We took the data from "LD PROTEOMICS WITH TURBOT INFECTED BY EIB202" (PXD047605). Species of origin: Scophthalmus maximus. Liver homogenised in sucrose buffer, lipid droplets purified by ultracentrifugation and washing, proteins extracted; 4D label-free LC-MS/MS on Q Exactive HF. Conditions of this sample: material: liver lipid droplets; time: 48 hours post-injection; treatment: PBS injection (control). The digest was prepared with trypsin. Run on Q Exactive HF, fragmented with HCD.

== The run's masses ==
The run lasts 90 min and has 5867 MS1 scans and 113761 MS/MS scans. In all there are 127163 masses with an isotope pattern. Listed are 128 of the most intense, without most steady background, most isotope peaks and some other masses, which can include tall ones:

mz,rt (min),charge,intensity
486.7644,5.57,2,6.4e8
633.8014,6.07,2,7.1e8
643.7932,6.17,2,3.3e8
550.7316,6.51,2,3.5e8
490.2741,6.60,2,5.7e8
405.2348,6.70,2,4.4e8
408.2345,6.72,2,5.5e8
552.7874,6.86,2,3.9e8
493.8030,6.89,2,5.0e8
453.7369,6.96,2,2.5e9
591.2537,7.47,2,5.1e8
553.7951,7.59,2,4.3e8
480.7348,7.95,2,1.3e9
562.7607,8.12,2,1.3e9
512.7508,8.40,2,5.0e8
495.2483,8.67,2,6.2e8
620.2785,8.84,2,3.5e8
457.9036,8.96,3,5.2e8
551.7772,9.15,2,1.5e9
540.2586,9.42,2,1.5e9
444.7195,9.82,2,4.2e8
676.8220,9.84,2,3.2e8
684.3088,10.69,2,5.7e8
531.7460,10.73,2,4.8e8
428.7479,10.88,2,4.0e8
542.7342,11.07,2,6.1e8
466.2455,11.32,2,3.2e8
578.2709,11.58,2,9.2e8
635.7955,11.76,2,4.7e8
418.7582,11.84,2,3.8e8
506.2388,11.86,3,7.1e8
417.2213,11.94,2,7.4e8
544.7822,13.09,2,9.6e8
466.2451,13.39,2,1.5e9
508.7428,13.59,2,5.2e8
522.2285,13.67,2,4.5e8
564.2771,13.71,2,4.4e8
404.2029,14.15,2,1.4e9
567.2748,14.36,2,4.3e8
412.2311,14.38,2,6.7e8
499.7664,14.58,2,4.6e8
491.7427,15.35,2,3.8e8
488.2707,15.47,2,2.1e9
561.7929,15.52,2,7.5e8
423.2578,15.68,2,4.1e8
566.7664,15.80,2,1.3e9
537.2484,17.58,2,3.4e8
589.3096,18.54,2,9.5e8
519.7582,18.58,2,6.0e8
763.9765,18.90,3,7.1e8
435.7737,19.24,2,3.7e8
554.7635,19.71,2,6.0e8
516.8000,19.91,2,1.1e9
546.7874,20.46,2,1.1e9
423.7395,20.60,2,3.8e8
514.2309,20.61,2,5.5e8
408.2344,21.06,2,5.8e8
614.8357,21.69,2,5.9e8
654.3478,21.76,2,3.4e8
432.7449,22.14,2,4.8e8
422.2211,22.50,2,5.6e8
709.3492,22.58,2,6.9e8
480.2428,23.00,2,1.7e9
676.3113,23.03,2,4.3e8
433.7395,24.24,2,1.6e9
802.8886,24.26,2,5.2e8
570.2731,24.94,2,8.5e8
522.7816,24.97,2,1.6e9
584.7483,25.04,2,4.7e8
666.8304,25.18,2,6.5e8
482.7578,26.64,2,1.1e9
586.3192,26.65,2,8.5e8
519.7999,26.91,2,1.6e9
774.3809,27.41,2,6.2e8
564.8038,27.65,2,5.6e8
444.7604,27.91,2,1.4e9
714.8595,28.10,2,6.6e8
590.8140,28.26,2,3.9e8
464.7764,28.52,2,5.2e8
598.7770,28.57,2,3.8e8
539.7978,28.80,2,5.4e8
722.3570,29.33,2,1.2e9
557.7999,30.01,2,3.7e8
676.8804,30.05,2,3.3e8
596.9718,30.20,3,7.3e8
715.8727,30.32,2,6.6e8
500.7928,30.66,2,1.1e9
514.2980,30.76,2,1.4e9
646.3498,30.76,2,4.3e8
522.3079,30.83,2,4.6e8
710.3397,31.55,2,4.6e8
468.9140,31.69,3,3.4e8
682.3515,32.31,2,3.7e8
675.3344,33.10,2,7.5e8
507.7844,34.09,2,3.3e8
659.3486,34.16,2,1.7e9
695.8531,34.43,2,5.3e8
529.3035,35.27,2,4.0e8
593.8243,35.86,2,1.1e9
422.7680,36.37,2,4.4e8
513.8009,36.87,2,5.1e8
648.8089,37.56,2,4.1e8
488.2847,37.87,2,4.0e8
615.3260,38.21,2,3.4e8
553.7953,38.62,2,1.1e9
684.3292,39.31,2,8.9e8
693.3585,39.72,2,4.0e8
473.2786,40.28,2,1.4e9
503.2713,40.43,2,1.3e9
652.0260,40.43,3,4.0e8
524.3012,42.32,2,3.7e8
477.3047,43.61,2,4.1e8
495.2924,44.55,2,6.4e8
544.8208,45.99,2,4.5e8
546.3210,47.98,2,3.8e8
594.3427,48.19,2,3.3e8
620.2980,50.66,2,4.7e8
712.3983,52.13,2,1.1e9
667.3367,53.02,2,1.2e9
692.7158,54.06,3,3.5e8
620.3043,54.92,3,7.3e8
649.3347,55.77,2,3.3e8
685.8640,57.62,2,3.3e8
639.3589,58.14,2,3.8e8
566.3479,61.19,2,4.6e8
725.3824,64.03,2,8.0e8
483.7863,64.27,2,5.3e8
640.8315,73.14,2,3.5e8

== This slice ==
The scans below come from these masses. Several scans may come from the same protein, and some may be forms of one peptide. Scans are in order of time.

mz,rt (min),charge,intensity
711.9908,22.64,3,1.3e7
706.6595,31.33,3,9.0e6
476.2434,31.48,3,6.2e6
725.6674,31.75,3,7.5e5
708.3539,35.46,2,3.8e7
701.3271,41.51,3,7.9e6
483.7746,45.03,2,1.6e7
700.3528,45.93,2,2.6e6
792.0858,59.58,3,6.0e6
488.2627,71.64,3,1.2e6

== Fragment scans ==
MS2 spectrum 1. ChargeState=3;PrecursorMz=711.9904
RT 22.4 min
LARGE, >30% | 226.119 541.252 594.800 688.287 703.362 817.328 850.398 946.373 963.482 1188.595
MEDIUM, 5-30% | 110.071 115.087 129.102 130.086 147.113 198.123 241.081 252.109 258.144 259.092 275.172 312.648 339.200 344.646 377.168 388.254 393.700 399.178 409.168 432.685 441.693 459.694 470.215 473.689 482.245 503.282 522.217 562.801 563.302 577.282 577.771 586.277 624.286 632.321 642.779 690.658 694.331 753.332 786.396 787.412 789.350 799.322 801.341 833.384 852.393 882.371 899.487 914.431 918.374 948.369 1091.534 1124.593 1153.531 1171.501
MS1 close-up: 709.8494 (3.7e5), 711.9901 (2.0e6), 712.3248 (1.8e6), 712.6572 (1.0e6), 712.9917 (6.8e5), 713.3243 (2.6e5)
Best candidate: GGHFAAM[Oxidation]EEPQLM[Oxidation]AEDIQK
Reliability: 0.99
Alternative assignments: none in contention
Peak labels:
  594.800 y10²⁺
  946.373 b9
  850.398 y7
  226.119 int(PQ)
  1188.595 y10
  963.482 y8
  703.362 y6
  817.328 b8
  541.252 b6
  688.287 b7
  147.113 y1
  470.215 b5
  1124.593 y10-CH4SO
  882.371 b9-CH4SO
  129.102 y1-H2O
  409.168 b8²⁺
  786.396 y7-CH4SO
  632.321 y5
  399.178 b4
  899.487 y8-CH4SO
  344.646 b7²⁺
  275.172 y2
  1091.534 y9
  252.109 b3
  388.254 y3
  339.200 int(PQL)
  503.282 y4
  473.689 b9²⁺
  258.144 y2-NH3
  110.071 immonium H
  259.092 int(EE)
  918.374 a9
  562.801 y10-CH4SO²⁺
  624.286 b7-CH4SO
  482.245 y8²⁺
  198.123 int(PQ-CO)
  130.086 y1-NH3
  753.332 b8-CH4SO
  241.081 int(EE-H2O)
  690.658 precursor-CH4SO³⁺
  799.322 b8-H2O
  522.217 b10²⁺

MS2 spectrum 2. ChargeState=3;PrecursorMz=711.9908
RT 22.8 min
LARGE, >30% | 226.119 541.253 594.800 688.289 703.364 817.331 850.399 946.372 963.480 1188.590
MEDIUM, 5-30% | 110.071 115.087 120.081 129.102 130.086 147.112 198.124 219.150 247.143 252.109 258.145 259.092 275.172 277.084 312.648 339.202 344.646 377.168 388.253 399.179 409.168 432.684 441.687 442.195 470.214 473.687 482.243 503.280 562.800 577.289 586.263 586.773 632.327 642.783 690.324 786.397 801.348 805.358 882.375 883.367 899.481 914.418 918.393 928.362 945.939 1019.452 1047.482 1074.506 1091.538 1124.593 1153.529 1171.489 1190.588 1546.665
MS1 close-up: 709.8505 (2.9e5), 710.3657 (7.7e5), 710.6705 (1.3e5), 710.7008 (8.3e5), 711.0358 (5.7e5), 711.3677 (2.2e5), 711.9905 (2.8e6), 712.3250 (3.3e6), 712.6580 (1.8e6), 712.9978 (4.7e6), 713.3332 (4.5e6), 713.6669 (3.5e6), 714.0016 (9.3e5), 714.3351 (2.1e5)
Same precursor as scan 1 and at about the same time. Shared peaks include that scan's y5, y6, y7, y8, y8²⁺, y9, y10 and y10²⁺.
Best candidate: GGHFAAM[Oxidation]EEPQLM[Oxidation]AEDIQK
Reliability: 0.99
Alternative assignments: none in contention
Peak labels:
  594.800 y10²⁺
  946.372 b9
  850.399 y7
  703.364 y6
  963.480 y8
  226.119 int(PQ)
  817.331 b8
  1188.590 y10
  541.253 b6
  688.289 b7
  129.102 y1-H2O
  147.112 y1
  882.375 b9-CH4SO
  120.081 immonium F
  470.214 b5
  1124.593 y10-CH4SO
  409.168 b8²⁺
  899.481 y8-CH4SO
  473.687 b9²⁺
  562.800 y10-CH4SO²⁺
  1171.489 b11
  632.327 y5
  275.172 y2
  399.179 b4
  252.109 b3
  786.397 y7-CH4SO
  388.253 y3
  344.646 b7²⁺
  258.145 y2-NH3
  110.071 immonium H
  130.086 y1-NH3
  503.280 y4
  1091.538 y9
  642.783 b12²⁺
  339.202 int(PQL)
  482.243 y8²⁺
  198.124 int(PQ-CO)
  1074.506 y9-NH3
  277.084 int(M[Oxidation]E)
  259.092 int(EE)
  928.362 b9-H2O

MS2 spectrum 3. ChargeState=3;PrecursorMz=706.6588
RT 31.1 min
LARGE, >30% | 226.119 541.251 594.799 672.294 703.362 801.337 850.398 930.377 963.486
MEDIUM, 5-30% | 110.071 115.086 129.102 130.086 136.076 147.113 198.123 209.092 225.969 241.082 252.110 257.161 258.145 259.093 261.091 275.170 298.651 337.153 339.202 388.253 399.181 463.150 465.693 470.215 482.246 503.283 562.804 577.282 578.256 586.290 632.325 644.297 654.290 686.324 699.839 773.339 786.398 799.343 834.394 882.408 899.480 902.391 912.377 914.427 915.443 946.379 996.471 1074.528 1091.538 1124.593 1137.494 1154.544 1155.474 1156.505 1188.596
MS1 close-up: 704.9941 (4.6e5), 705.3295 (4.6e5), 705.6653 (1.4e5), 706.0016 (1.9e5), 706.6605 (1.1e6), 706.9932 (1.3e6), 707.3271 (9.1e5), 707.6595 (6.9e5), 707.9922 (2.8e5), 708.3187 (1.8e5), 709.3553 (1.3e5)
Relative to scan 1, this peptide measures about 15.99 Da lighter. The peaks in common include scan 1's y5, y6, y7, y8, y8²⁺, y9, y10 and y10²⁺. Shifted by that mass, divided by the ion's charge: scan 1's b7 to 672.294, b8 to 801.337, b9 to 930.377, b9²⁺ to 465.693.
Best candidate: GGHFAAMEEPQLM[Oxidation]AEDIQK
Reliability: 0.99
Alternative assignments: none in contention
Peak labels:
  930.377 b9
  594.799 y10²⁺
  226.119 int(PQ)
  801.337 b8
  703.362 y6
  963.486 y8
  850.398 y7
  541.251 b6
  672.294 b7
  129.102 y1-H2O
  470.215 b5
  147.113 y1
  1188.596 y10
  252.110 b3
  632.325 y5
  586.290 y10-NH3²⁺
  899.480 y8-CH4SO
  786.398 y7-CH4SO
  275.170 y2
  399.181 b4
  503.283 y4
  388.253 y3
  258.145 y2-NH3
  130.086 y1-NH3
  562.804 y10-CH4SO²⁺
  1124.593 y10-CH4SO
  110.071 immonium H
  339.202 int(PQL)
  482.246 y8²⁺
  1091.538 y9
  654.290 b7-H2O
  198.123 int(PQ-CO)
  912.377 b9-H2O
  257.161 y2-H2O
  259.093 int(EE)
  463.150 int(M[Oxidation]AED)
  644.297 a7
  773.339 a8
  261.091 int(ME)
  241.082 int(EE-H2O)
  799.343 b15-H2O²⁺
  465.693 b9²⁺

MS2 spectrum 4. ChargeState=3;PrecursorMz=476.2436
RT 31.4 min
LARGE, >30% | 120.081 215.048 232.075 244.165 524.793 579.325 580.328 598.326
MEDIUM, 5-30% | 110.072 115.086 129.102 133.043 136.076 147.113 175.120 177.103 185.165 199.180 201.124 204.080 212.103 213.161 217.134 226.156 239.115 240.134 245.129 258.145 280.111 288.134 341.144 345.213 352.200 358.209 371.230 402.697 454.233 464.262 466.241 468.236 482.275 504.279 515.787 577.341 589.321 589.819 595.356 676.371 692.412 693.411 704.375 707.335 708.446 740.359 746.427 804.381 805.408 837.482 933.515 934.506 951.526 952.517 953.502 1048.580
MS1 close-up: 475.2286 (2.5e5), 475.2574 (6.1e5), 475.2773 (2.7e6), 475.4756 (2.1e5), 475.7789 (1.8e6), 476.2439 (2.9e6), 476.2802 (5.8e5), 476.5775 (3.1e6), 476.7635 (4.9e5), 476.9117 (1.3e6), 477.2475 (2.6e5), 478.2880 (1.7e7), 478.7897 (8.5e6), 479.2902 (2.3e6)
Best candidate: AC[Carbamidomethyl]FPNELIHTPK
Reliability: 0.99
Alternative assignments: none in contention
Peak labels:
  524.793 y9²⁺
  120.081 immonium F
  232.075 b2
  598.326 y10²⁺
  244.165 y2
  204.080 a2
  951.526 y8
  515.787 y9-H2O²⁺
  129.102 y1-H2O
  212.103 int(PN)
  147.113 y1
  595.356 y5
  345.213 y3
  1048.580 y9
  837.482 y7
  589.819 y10-NH3²⁺
  482.275 y4
  341.144 int(PNE)
  589.321 y10-H2O²⁺
  217.134 int(FP-CO)
  454.233 int(PNEL)
  245.129 int(FP)
  110.072 immonium H
  226.156 y2-H2O
  464.262 y4-H2O
  708.446 y6
  704.375 int(PNELIH)
  239.115 int(HT)
  577.341 y5-H2O
  133.043 immonium C(cam)
  933.515 y8-H2O
  934.506 y8-NH3
  352.200 int(IHT)

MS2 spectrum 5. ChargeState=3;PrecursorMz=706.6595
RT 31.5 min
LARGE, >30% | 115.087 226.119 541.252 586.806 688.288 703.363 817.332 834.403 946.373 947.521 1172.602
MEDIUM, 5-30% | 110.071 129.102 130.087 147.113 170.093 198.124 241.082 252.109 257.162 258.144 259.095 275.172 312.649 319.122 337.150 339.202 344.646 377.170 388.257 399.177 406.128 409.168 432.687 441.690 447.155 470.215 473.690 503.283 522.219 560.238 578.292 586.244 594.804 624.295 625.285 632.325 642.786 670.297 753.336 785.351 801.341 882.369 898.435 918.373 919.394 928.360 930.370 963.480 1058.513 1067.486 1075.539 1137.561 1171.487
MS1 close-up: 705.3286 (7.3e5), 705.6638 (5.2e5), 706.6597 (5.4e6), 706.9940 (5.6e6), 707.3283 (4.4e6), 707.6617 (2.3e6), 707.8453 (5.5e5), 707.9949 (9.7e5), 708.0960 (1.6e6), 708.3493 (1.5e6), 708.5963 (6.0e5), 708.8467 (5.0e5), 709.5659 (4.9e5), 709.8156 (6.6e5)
Same precursor as scan 3 and at about the same time. A modification may sit on another residue here, which would move the fragments between the two sites. The peaks in common include that scan's b5, b6, y1, y2, y3, y4, y5 and y6.
Best candidate: GGHFAAM[Oxidation]EEPQLMAEDIQK
Reliability: 0.99
Alternative assignments: none in contention
Peak labels:
  946.373 b9
  834.403 y7
  703.363 y6
  226.119 int(PQ)
  586.806 y10²⁺
  1172.602 y10
  817.332 b8
  688.288 b7
  541.252 b6
  470.215 b5
  632.325 y5
  882.369 b9-CH4SO
  409.168 b8²⁺
  578.292 y10-NH3²⁺
  339.202 int(PQL)
  252.109 b3
  503.283 y4
  147.113 y1
  275.172 y2
  1171.487 b11
  399.177 b4
  586.244 b11²⁺
  388.257 y3
  473.690 b9²⁺
  642.786 b12²⁺
  1075.539 y9
  258.144 y2-NH3
  129.102 y1-H2O
  198.124 int(PQ-CO)
  110.071 immonium H
  1058.513 y9-NH3
  259.095 int(EE)
  344.646 b7²⁺
  918.373 a9
  257.162 y2-H2O
  522.219 b10²⁺
  928.360 b9-H2O
  130.087 y1-NH3
  241.082 int(EE-H2O)
  447.155 int(MAED)
  753.336 b8-CH4SO
  406.128 int(M[Oxidation]EE)

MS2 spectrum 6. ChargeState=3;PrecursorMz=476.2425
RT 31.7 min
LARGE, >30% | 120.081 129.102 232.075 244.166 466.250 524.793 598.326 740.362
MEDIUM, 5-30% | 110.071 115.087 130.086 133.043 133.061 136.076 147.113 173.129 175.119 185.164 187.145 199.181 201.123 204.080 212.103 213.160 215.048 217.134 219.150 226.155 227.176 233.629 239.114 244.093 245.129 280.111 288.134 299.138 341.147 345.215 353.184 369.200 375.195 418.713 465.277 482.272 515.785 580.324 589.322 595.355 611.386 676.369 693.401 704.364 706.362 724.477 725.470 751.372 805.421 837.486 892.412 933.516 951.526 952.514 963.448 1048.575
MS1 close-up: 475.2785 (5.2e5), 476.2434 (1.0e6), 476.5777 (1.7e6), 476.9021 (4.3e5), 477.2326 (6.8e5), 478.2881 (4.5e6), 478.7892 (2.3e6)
The same precursor as scan 4 and at about the same time. Shared peaks include scan 4's y3, y4, y5, y7, y8, y9, y9²⁺ and y10²⁺.
Best candidate: AC[Carbamidomethyl]FPNELIHTPK
Reliability: 0.99
Alternative assignments: none in contention
Peak labels:
  524.793 y9²⁺
  120.081 immonium F
  232.075 b2
  598.326 y10²⁺
  244.166 y2
  129.102 y1-H2O
  204.080 a2
  951.526 y8
  199.181 int(LI-CO)
  110.071 immonium H
  515.785 y9-H2O²⁺
  147.113 y1
  227.176 int(LI)
  341.147 int(PNE)
  212.103 int(PN)
  130.086 y1-NH3
  1048.575 y9
  482.272 y4
  345.215 y3
  589.322 y10-H2O²⁺
  217.134 int(FP-CO)
  837.486 y7
  245.129 int(FP)
  595.355 y5
  244.093 int(NE)
  133.043 immonium C(cam)
  933.516 y8-H2O
  226.155 y2-H2O
  239.114 int(HT)

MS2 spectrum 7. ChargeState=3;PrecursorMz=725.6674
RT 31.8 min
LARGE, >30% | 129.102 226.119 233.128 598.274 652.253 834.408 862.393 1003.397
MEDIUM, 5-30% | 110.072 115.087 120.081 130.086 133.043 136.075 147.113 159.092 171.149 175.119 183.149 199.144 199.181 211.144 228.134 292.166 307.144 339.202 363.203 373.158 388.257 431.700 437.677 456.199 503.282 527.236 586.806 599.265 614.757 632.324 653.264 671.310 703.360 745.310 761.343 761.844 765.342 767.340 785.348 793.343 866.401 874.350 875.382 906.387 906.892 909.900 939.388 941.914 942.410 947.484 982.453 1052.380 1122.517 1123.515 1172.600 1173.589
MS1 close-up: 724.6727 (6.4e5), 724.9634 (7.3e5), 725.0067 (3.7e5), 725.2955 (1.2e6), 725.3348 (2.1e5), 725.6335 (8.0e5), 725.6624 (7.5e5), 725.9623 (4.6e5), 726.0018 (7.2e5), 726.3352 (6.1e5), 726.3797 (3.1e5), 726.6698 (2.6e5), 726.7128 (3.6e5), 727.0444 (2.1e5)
Best candidate: GGH[Carbamidomethyl]FAAM[Oxidation]EEPQLMAEDIQK
Reliability: 0.40
Alternative assignments: [Carbamidomethyl]-GGHFAAM[Oxidation]EEPQLMAEDIQK (0.25)
Localization is not certain.
Peak labels, assuming the first:
  129.102 y1-H2O
  1003.397 b9
  834.408 y7
  598.274 b6
  586.806 y10²⁺
  1172.600 y10
  947.484 y8
  942.410 b17-NH3²⁺
  874.350 b8
  745.310 b7
  703.360 y6
  456.199 b4
  941.914 b17-H2O²⁺
  437.677 b8²⁺
  147.113 y1
  110.072 immonium H
  632.324 y5
  130.086 y1-NH3
  527.236 b5
  120.081 immonium F
  339.202 int(PQL)
  503.282 y4
  373.158 b7²⁺
  614.757 b11²⁺
  388.257 y3

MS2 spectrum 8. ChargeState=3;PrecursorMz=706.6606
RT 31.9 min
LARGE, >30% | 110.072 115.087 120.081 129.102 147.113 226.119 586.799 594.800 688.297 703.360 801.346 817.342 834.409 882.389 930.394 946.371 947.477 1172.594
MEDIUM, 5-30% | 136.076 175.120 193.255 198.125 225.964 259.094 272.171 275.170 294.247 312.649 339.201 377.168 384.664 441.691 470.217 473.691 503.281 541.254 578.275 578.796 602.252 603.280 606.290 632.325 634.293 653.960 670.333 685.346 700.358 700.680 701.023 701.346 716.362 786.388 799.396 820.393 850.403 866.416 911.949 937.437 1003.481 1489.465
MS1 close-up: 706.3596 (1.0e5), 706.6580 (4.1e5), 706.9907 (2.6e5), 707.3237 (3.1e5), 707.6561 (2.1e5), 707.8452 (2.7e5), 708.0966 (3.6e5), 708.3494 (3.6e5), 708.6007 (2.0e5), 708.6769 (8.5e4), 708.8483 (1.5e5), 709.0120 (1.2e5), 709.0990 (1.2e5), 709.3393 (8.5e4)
Same precursor as scan 5 and at about the same time. Recurring here: scan 5's y1, y2, y4, y5, y6, y7, y10 and y10²⁺.
Best candidate: GGHFAAM[Oxidation]EEPQLMAEDIQK
Reliability: 0.99
Alternative assignments: none in contention
Peak labels:
  703.360 y6
  834.409 y7
  946.371 b9
  226.119 int(PQ)
  129.102 y1-H2O
  1172.594 y10
  947.477 y8
  817.342 b8
  586.799 y10²⁺
  110.072 immonium H
  120.081 immonium F
  147.113 y1
  688.297 b7
  541.254 b6
  470.217 b5
  473.691 b9²⁺
  685.346 y6-H2O
  503.281 y4
  632.325 y5
  198.125 int(PQ-CO)
  275.170 y2
  259.094 int(EE)
  339.201 int(PQL)

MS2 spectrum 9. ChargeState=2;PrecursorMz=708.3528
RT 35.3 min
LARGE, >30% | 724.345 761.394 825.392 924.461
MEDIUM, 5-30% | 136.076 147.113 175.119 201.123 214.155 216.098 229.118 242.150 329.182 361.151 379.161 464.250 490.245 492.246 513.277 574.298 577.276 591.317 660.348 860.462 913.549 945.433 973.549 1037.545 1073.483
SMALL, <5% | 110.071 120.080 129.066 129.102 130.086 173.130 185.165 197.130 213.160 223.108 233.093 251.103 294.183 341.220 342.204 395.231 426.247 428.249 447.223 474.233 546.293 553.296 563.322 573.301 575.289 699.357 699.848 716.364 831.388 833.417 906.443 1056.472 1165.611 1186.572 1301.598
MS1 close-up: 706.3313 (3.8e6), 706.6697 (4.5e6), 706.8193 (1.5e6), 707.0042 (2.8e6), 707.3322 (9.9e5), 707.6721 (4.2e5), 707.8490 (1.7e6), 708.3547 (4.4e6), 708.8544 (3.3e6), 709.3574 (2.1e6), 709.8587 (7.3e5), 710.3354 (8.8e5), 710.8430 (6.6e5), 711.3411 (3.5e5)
Best candidate: YSQLVTFSPM[Oxidation]AR
Reliability: 0.99
Alternative assignments: none in contention
Peak labels:
  825.392 y7
  924.461 y8
  761.394 y7-CH4SO
  724.345 y6
  379.161 b3
  860.462 y8-CH4SO
  577.276 y5
  492.246 b4
  1037.545 y9
  136.076 immonium Y
  361.151 b3-H2O
  490.245 y4
  973.549 y9-CH4SO
  660.348 y6-CH4SO
  329.182 int(SQL)
  242.150 int(QL)
  216.098 int(SQ)
  201.123 int(VT)
  464.250 a4
  591.317 b5
  513.277 y5-CH4SO
  214.155 int(QL-CO)
  175.119 y1
  428.249 int(SQLV)
  251.103 b2
  1165.611 y10
  341.220 int(QLV)
  563.322 a5
  120.080 immonium F
  213.160 int(LV)
  185.165 int(LV-CO)
  223.108 a2
  906.443 y8-H2O
  233.093 b2-H2O
  173.130 int(VT-CO)
  426.247 y4-CH4SO
  474.233 b4-H2O
  573.301 b5-H2O
Probably co-isolated: IDLQNDYSATFK, charge 2, m/z 707.84; its peaks: y1 147.113, b2 229.118, y2 294.183, b3 342.204, y3 395.231, y5 553.296, y6 716.364, y7 831.388, y8 945.433, y10 1186.572, y11 1301.598

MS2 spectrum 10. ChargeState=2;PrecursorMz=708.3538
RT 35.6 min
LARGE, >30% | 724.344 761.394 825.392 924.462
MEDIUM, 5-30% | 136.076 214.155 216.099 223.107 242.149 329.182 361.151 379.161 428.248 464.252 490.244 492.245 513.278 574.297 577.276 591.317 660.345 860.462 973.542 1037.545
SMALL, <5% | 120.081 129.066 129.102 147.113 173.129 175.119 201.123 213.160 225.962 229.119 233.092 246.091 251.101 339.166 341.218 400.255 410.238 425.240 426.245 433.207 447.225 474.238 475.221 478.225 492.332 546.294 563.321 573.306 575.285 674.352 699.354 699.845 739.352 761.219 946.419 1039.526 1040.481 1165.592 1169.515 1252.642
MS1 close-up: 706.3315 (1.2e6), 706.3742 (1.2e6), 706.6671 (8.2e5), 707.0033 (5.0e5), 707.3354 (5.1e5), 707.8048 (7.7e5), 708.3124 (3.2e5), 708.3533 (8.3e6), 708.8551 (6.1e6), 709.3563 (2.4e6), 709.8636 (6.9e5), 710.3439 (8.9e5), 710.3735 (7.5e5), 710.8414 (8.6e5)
The same precursor as scan 9 and at about the same time. Shared peaks include scan 9's b5, y1, y4, y5, y6, y7, y8 and y9.
Best candidate: YSQLVTFSPM[Oxidation]AR
Reliability: 0.99
Alternative assignments: none in contention
Peak labels:
  825.392 y7
  924.462 y8
  761.394 y7-CH4SO
  724.344 y6
  379.161 b3
  577.276 y5
  860.462 y8-CH4SO
  1037.545 y9
  492.245 b4
  361.151 b3-H2O
  136.076 immonium Y
  490.244 y4
  973.542 y9-CH4SO
  329.182 int(SQL)
  660.345 y6-CH4SO
  216.099 int(SQ)
  242.149 int(QL)
  464.252 a4
  591.317 b5
  513.278 y5-CH4SO
  428.248 int(SQLV)
  214.155 int(QL-CO)
  223.107 a2
  563.321 a5
  426.245 y4-CH4SO
  341.218 int(QLV)
  251.101 b2
  573.306 b5-H2O
  699.354 precursor-H2O²⁺
  233.092 b2-H2O
  674.352 b6-H2O
  474.238 b4-H2O
  201.123 int(VT)
  699.845 precursor-NH3²⁺
  213.160 int(LV)
  173.129 int(VT-CO)
  120.081 immonium F
  175.119 y1
  433.207 int(TFSP)
  1252.642 y11
  475.221 b4-NH3

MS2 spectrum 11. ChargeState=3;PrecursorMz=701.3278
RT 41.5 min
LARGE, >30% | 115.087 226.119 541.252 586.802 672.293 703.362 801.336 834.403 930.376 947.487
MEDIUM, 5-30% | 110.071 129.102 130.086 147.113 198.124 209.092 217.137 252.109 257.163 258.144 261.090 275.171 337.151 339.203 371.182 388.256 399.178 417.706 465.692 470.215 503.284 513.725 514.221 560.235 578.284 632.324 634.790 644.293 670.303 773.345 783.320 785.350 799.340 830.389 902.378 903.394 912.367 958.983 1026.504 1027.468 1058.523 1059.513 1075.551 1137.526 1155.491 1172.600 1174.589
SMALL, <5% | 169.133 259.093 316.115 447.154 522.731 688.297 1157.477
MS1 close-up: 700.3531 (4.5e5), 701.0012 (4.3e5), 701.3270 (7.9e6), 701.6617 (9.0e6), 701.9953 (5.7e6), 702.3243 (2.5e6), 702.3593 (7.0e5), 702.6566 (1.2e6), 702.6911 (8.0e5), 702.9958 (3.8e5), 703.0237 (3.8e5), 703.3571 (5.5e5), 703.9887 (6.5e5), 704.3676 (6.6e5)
Compared with scan 3, the neutral mass is about 15.99 Da lighter. Shared peaks include that scan's b9, b9²⁺, y1, y2, y3, y4, y5 and y6. Moved by the same mass, divided by the ion's charge: that scan's y7 to 834.403, y8 to 947.487, y9 to 1075.551, y10 to 1172.600, y10²⁺ to 586.802.
Best candidate: GGHFAAMEEPQLMAEDIQK
Reliability: 0.99
Alternative assignments: none in contention
Peak labels:
  930.376 b9
  834.403 y7
  703.362 y6
  226.119 int(PQ)
  947.487 y8
  586.802 y10²⁺
  801.336 b8
  672.293 b7
  541.252 b6
  1172.600 y10
  578.284 y10-NH3²⁺
  632.324 y5
  470.215 b5
  1155.491 b11
  275.171 y2
  339.203 int(PQL)
  147.113 y1
  388.256 y3
  503.284 y4
  1075.551 y9
  399.178 b4
  252.109 b3
  198.124 int(PQ-CO)
  1058.523 y9-NH3
  634.790 b12²⁺
  258.144 y2-NH3
  902.378 a9
  912.367 b9-H2O
  514.221 b10²⁺
  257.163 y2-H2O
  129.102 y1-H2O
  110.071 immonium H
  261.090 int(ME)
  783.320 b8-H2O
  465.692 b9²⁺
  644.293 a7
  773.345 a8
  371.182 a4
  130.086 y1-NH3
  417.706 y7²⁺
  316.115 int(AED)
  447.154 int(MAED)
  259.093 int(EE)

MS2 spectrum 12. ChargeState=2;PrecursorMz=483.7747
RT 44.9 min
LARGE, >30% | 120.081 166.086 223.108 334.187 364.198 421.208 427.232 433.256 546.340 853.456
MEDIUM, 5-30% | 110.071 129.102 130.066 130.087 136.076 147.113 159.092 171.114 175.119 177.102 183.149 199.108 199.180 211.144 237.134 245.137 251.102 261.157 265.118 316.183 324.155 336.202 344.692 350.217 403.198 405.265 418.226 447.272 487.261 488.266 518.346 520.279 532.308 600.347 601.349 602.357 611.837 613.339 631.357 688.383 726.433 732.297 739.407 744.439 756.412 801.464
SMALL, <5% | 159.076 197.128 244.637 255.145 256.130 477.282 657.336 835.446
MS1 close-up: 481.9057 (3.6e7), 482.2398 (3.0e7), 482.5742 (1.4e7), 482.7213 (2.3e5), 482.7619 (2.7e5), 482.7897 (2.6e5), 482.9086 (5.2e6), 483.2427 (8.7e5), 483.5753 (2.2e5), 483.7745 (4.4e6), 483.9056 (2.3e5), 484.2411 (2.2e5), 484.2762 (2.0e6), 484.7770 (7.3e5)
Best candidate: IPVHVPTGF
Reliability: 0.99
Alternative assignments: none in contention
Peak labels:
  166.086 y1
  120.081 immonium F
  433.256 int(PVHV)
  223.108 y2
  546.340 b5
  421.208 y4
  853.456 y8
  427.232 y8²⁺
  334.187 int(PVH)
  110.071 immonium H
  447.272 b4
  518.346 a5
  801.464 b8
  237.134 int(VH)
  631.357 int(PVHVPT)
  744.439 b7
  336.202 int(VHV)
  199.108 int(PT)
  520.279 y5
  211.144 b2
  726.433 b7-H2O
  418.226 y8-H2O²⁺
  324.155 y3
  183.149 a2
  171.114 int(PT-CO)
  403.198 y4-H2O
  197.128 int(PV)
  159.076 int(TG)
  657.336 y6
  835.446 y8-H2O
  256.130 int(PTG)

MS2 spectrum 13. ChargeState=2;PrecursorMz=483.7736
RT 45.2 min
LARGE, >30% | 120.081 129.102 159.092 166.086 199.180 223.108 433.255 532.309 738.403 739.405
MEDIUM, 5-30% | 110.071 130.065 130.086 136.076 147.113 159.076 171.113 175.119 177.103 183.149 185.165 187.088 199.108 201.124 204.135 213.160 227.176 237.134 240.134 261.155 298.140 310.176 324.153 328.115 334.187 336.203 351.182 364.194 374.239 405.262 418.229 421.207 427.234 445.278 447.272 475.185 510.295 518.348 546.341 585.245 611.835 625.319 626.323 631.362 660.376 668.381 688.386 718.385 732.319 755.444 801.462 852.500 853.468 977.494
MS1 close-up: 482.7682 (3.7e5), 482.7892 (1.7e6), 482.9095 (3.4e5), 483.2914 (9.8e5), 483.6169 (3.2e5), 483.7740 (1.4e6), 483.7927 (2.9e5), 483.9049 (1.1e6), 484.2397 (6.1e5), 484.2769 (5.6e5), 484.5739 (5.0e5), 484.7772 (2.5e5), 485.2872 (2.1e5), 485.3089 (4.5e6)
Same precursor as scan 12 and at about the same time. Recurring here: that scan's b4, b5, b8, y1, y2, y3, y4 and y8²⁺.
Best candidate: IPVHVPTGF
Reliability: 0.99
Alternative assignments: none in contention
Peak labels:
  120.081 immonium F
  166.086 y1
  433.255 int(PVHV)
  223.108 y2
  738.403 y7-H2O
  546.341 b5
  421.207 y4
  334.187 int(PVH)
  110.071 immonium H
  427.234 y8²⁺
  447.272 b4
  518.348 a5
  801.462 b8
  336.203 int(VHV)
  183.149 a2
  418.229 y8-H2O²⁺
  324.153 y3

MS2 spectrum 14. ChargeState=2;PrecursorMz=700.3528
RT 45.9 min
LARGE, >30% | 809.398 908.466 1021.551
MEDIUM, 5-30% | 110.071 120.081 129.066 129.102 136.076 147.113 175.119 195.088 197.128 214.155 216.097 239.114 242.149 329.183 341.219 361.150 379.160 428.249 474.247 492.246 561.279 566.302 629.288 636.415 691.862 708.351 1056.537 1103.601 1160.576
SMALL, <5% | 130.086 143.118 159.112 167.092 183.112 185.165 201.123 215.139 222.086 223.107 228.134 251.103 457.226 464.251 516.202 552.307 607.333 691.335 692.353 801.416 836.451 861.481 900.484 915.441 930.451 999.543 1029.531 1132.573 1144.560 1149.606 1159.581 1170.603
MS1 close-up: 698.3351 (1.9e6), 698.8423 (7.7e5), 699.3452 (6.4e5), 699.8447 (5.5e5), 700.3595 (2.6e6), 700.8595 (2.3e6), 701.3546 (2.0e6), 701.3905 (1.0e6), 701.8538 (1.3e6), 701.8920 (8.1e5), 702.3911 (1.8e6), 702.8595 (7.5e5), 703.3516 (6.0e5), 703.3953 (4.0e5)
Compared with scan 9, the neutral mass is about 16.00 Da lighter. Shared peaks include that scan's b2, b3, b4 and y1. Shifted by that mass: scan 9's y4 to 474.247, y5 to 561.279, y6 to 708.351, y7 to 809.398, y8 to 908.466.
Best candidate: YSQLVTFSPMAR
Reliability: 0.99
Alternative assignments: none in contention
Peak labels:
  809.398 y7
  908.466 y8
  1021.551 y9
  708.351 y6
  136.076 immonium Y
  561.279 y5
  379.160 b3
  492.246 b4
  361.150 b3-H2O
  474.247 y4
  214.155 int(QL-CO)
  175.119 y1
  120.081 immonium F
  216.097 int(SQ)
  329.183 int(SQL)
  341.219 int(QLV)
  566.302 y10-H2O²⁺
  242.149 int(QL)
  428.249 int(SQLV)
  1149.606 y10
  251.103 b2
  1132.573 y10-NH3
  464.251 a4
  201.123 int(VT)
  223.107 a2
  457.226 y4-NH3
  692.353 b6
  183.112 int(VT-H2O)

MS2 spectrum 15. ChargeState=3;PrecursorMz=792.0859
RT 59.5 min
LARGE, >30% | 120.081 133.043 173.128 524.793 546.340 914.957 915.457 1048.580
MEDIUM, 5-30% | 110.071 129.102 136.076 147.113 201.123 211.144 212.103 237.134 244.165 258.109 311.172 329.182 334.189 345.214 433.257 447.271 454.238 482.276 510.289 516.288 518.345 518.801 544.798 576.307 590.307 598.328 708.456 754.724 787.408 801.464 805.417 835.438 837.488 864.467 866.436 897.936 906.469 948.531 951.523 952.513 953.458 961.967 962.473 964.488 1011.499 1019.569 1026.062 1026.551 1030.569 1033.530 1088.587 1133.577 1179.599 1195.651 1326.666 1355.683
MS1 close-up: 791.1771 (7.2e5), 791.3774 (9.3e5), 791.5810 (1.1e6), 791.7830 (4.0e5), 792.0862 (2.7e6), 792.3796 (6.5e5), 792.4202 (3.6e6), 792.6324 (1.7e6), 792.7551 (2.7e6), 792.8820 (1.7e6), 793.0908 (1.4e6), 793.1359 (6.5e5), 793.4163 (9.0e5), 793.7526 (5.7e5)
Against scan 4, this peptide measures about 947.53 Da heavier. Recurring here: that scan's y2, y3, y4, y7, y8, y9, y9²⁺ and y10²⁺. Shifted by that mass: scan 4's b2 to 1179.599 (b11 here).
Best candidate: IPVHVPTGFAC[Carbamidomethyl]FPNELIHTPK
Reliability: 0.99
Alternative assignments: none in contention
Peak labels:
  120.081 immonium F
  1048.580 y9
  915.457 y16²⁺ iso1
  546.340 b5
  524.793 y9²⁺
  914.957 y16²⁺
  133.043 immonium C(cam)
  1019.569 b10
  1179.599 b11
  244.165 y2
  1326.666 b12
  482.276 y4
  129.102 y1-H2O
  110.071 immonium H
  1195.651 y10
  948.531 b9
  433.257 int(PVHV)
  951.523 y8
  345.214 y3
  447.271 b4
  598.328 y10²⁺
  237.134 int(VH)
  518.345 a5
  964.488 y17²⁺
  211.144 b2
  1030.569 y9-H2O
  1355.683 y11
  212.103 int(PN)
  510.289 b10²⁺
  334.189 int(PVH)
  801.464 b8
  590.307 b11²⁺
  837.488 y7
  147.113 y1
  866.436 y15²⁺
  516.288 y9-NH3²⁺

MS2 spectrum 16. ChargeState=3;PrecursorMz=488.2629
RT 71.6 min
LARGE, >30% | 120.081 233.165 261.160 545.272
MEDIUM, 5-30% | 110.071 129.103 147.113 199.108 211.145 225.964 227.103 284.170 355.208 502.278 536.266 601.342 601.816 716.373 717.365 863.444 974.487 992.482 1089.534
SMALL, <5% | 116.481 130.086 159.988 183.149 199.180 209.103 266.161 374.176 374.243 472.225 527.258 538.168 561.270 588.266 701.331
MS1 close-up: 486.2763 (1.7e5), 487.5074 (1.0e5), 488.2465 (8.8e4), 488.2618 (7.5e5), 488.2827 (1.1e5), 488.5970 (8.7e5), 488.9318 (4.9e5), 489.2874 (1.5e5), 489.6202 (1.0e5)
Best candidate: FIIPEFDVFAHK
Reliability: 0.99
Alternative assignments: none in contention
Peak labels:
  120.081 immonium F
  233.165 a2
  545.272 y9²⁺
  261.160 b2
  227.103 int(PE)
  863.444 y7
  992.482 y8
  199.108 int(PE-CO)
  502.278 y4
  284.170 y2
  110.071 immonium H
  1089.534 y9
  716.373 y6
  147.113 y1
  601.342 y5
  601.816 y10²⁺
  129.103 y1-H2O
  355.208 y3
  536.266 y9-H2O²⁺
  211.145 int(IP)
  974.487 y8-H2O
  209.103 int(AH)
  183.149 int(IP-CO)
  130.086 y1-NH3
  588.266 int(PEFDV)
  266.161 y2-H2O
  374.243 b3

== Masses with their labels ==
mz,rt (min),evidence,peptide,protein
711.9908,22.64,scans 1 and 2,GGHFAAM[Oxidation]EEPQLM[Oxidation]AEDIQK,ephx1
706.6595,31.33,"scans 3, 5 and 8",GGHFAAM[Oxidation]EEPQLMAEDIQK,ephx1
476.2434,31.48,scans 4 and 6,AC[Carbamidomethyl]FPNELIHTPK,ephx1
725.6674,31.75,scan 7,GGH[Carbamidomethyl]FAAM[Oxidation]EEPQLMAEDIQK (only a guess),"ephx1, if the peptide is right"
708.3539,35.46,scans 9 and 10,YSQLVTFSPM[Oxidation]AR,ephx1
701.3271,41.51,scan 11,GGHFAAMEEPQLMAEDIQK,ephx1
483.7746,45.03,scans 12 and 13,IPVHVPTGF,ephx1
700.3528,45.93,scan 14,YSQLVTFSPMAR,ephx1
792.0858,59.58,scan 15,IPVHVPTGFAC[Carbamidomethyl]FPNELIHTPK,ephx1
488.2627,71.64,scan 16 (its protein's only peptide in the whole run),FIIPEFDVFAHK,glutaminase (A0A6A4SRM9) (rests on one peptide)

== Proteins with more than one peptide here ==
- Scans 1, 2, 3, 4, 5, 6, 8, 9, 10, 11, 12, 13, 14 and 15: 5 peptides of microsomal epoxide hydrolase (ephx1, A0A8D2ZH89). These scans cover residues 418-438 and 445-475 of its 486 residues. Scan 7 may belong here too.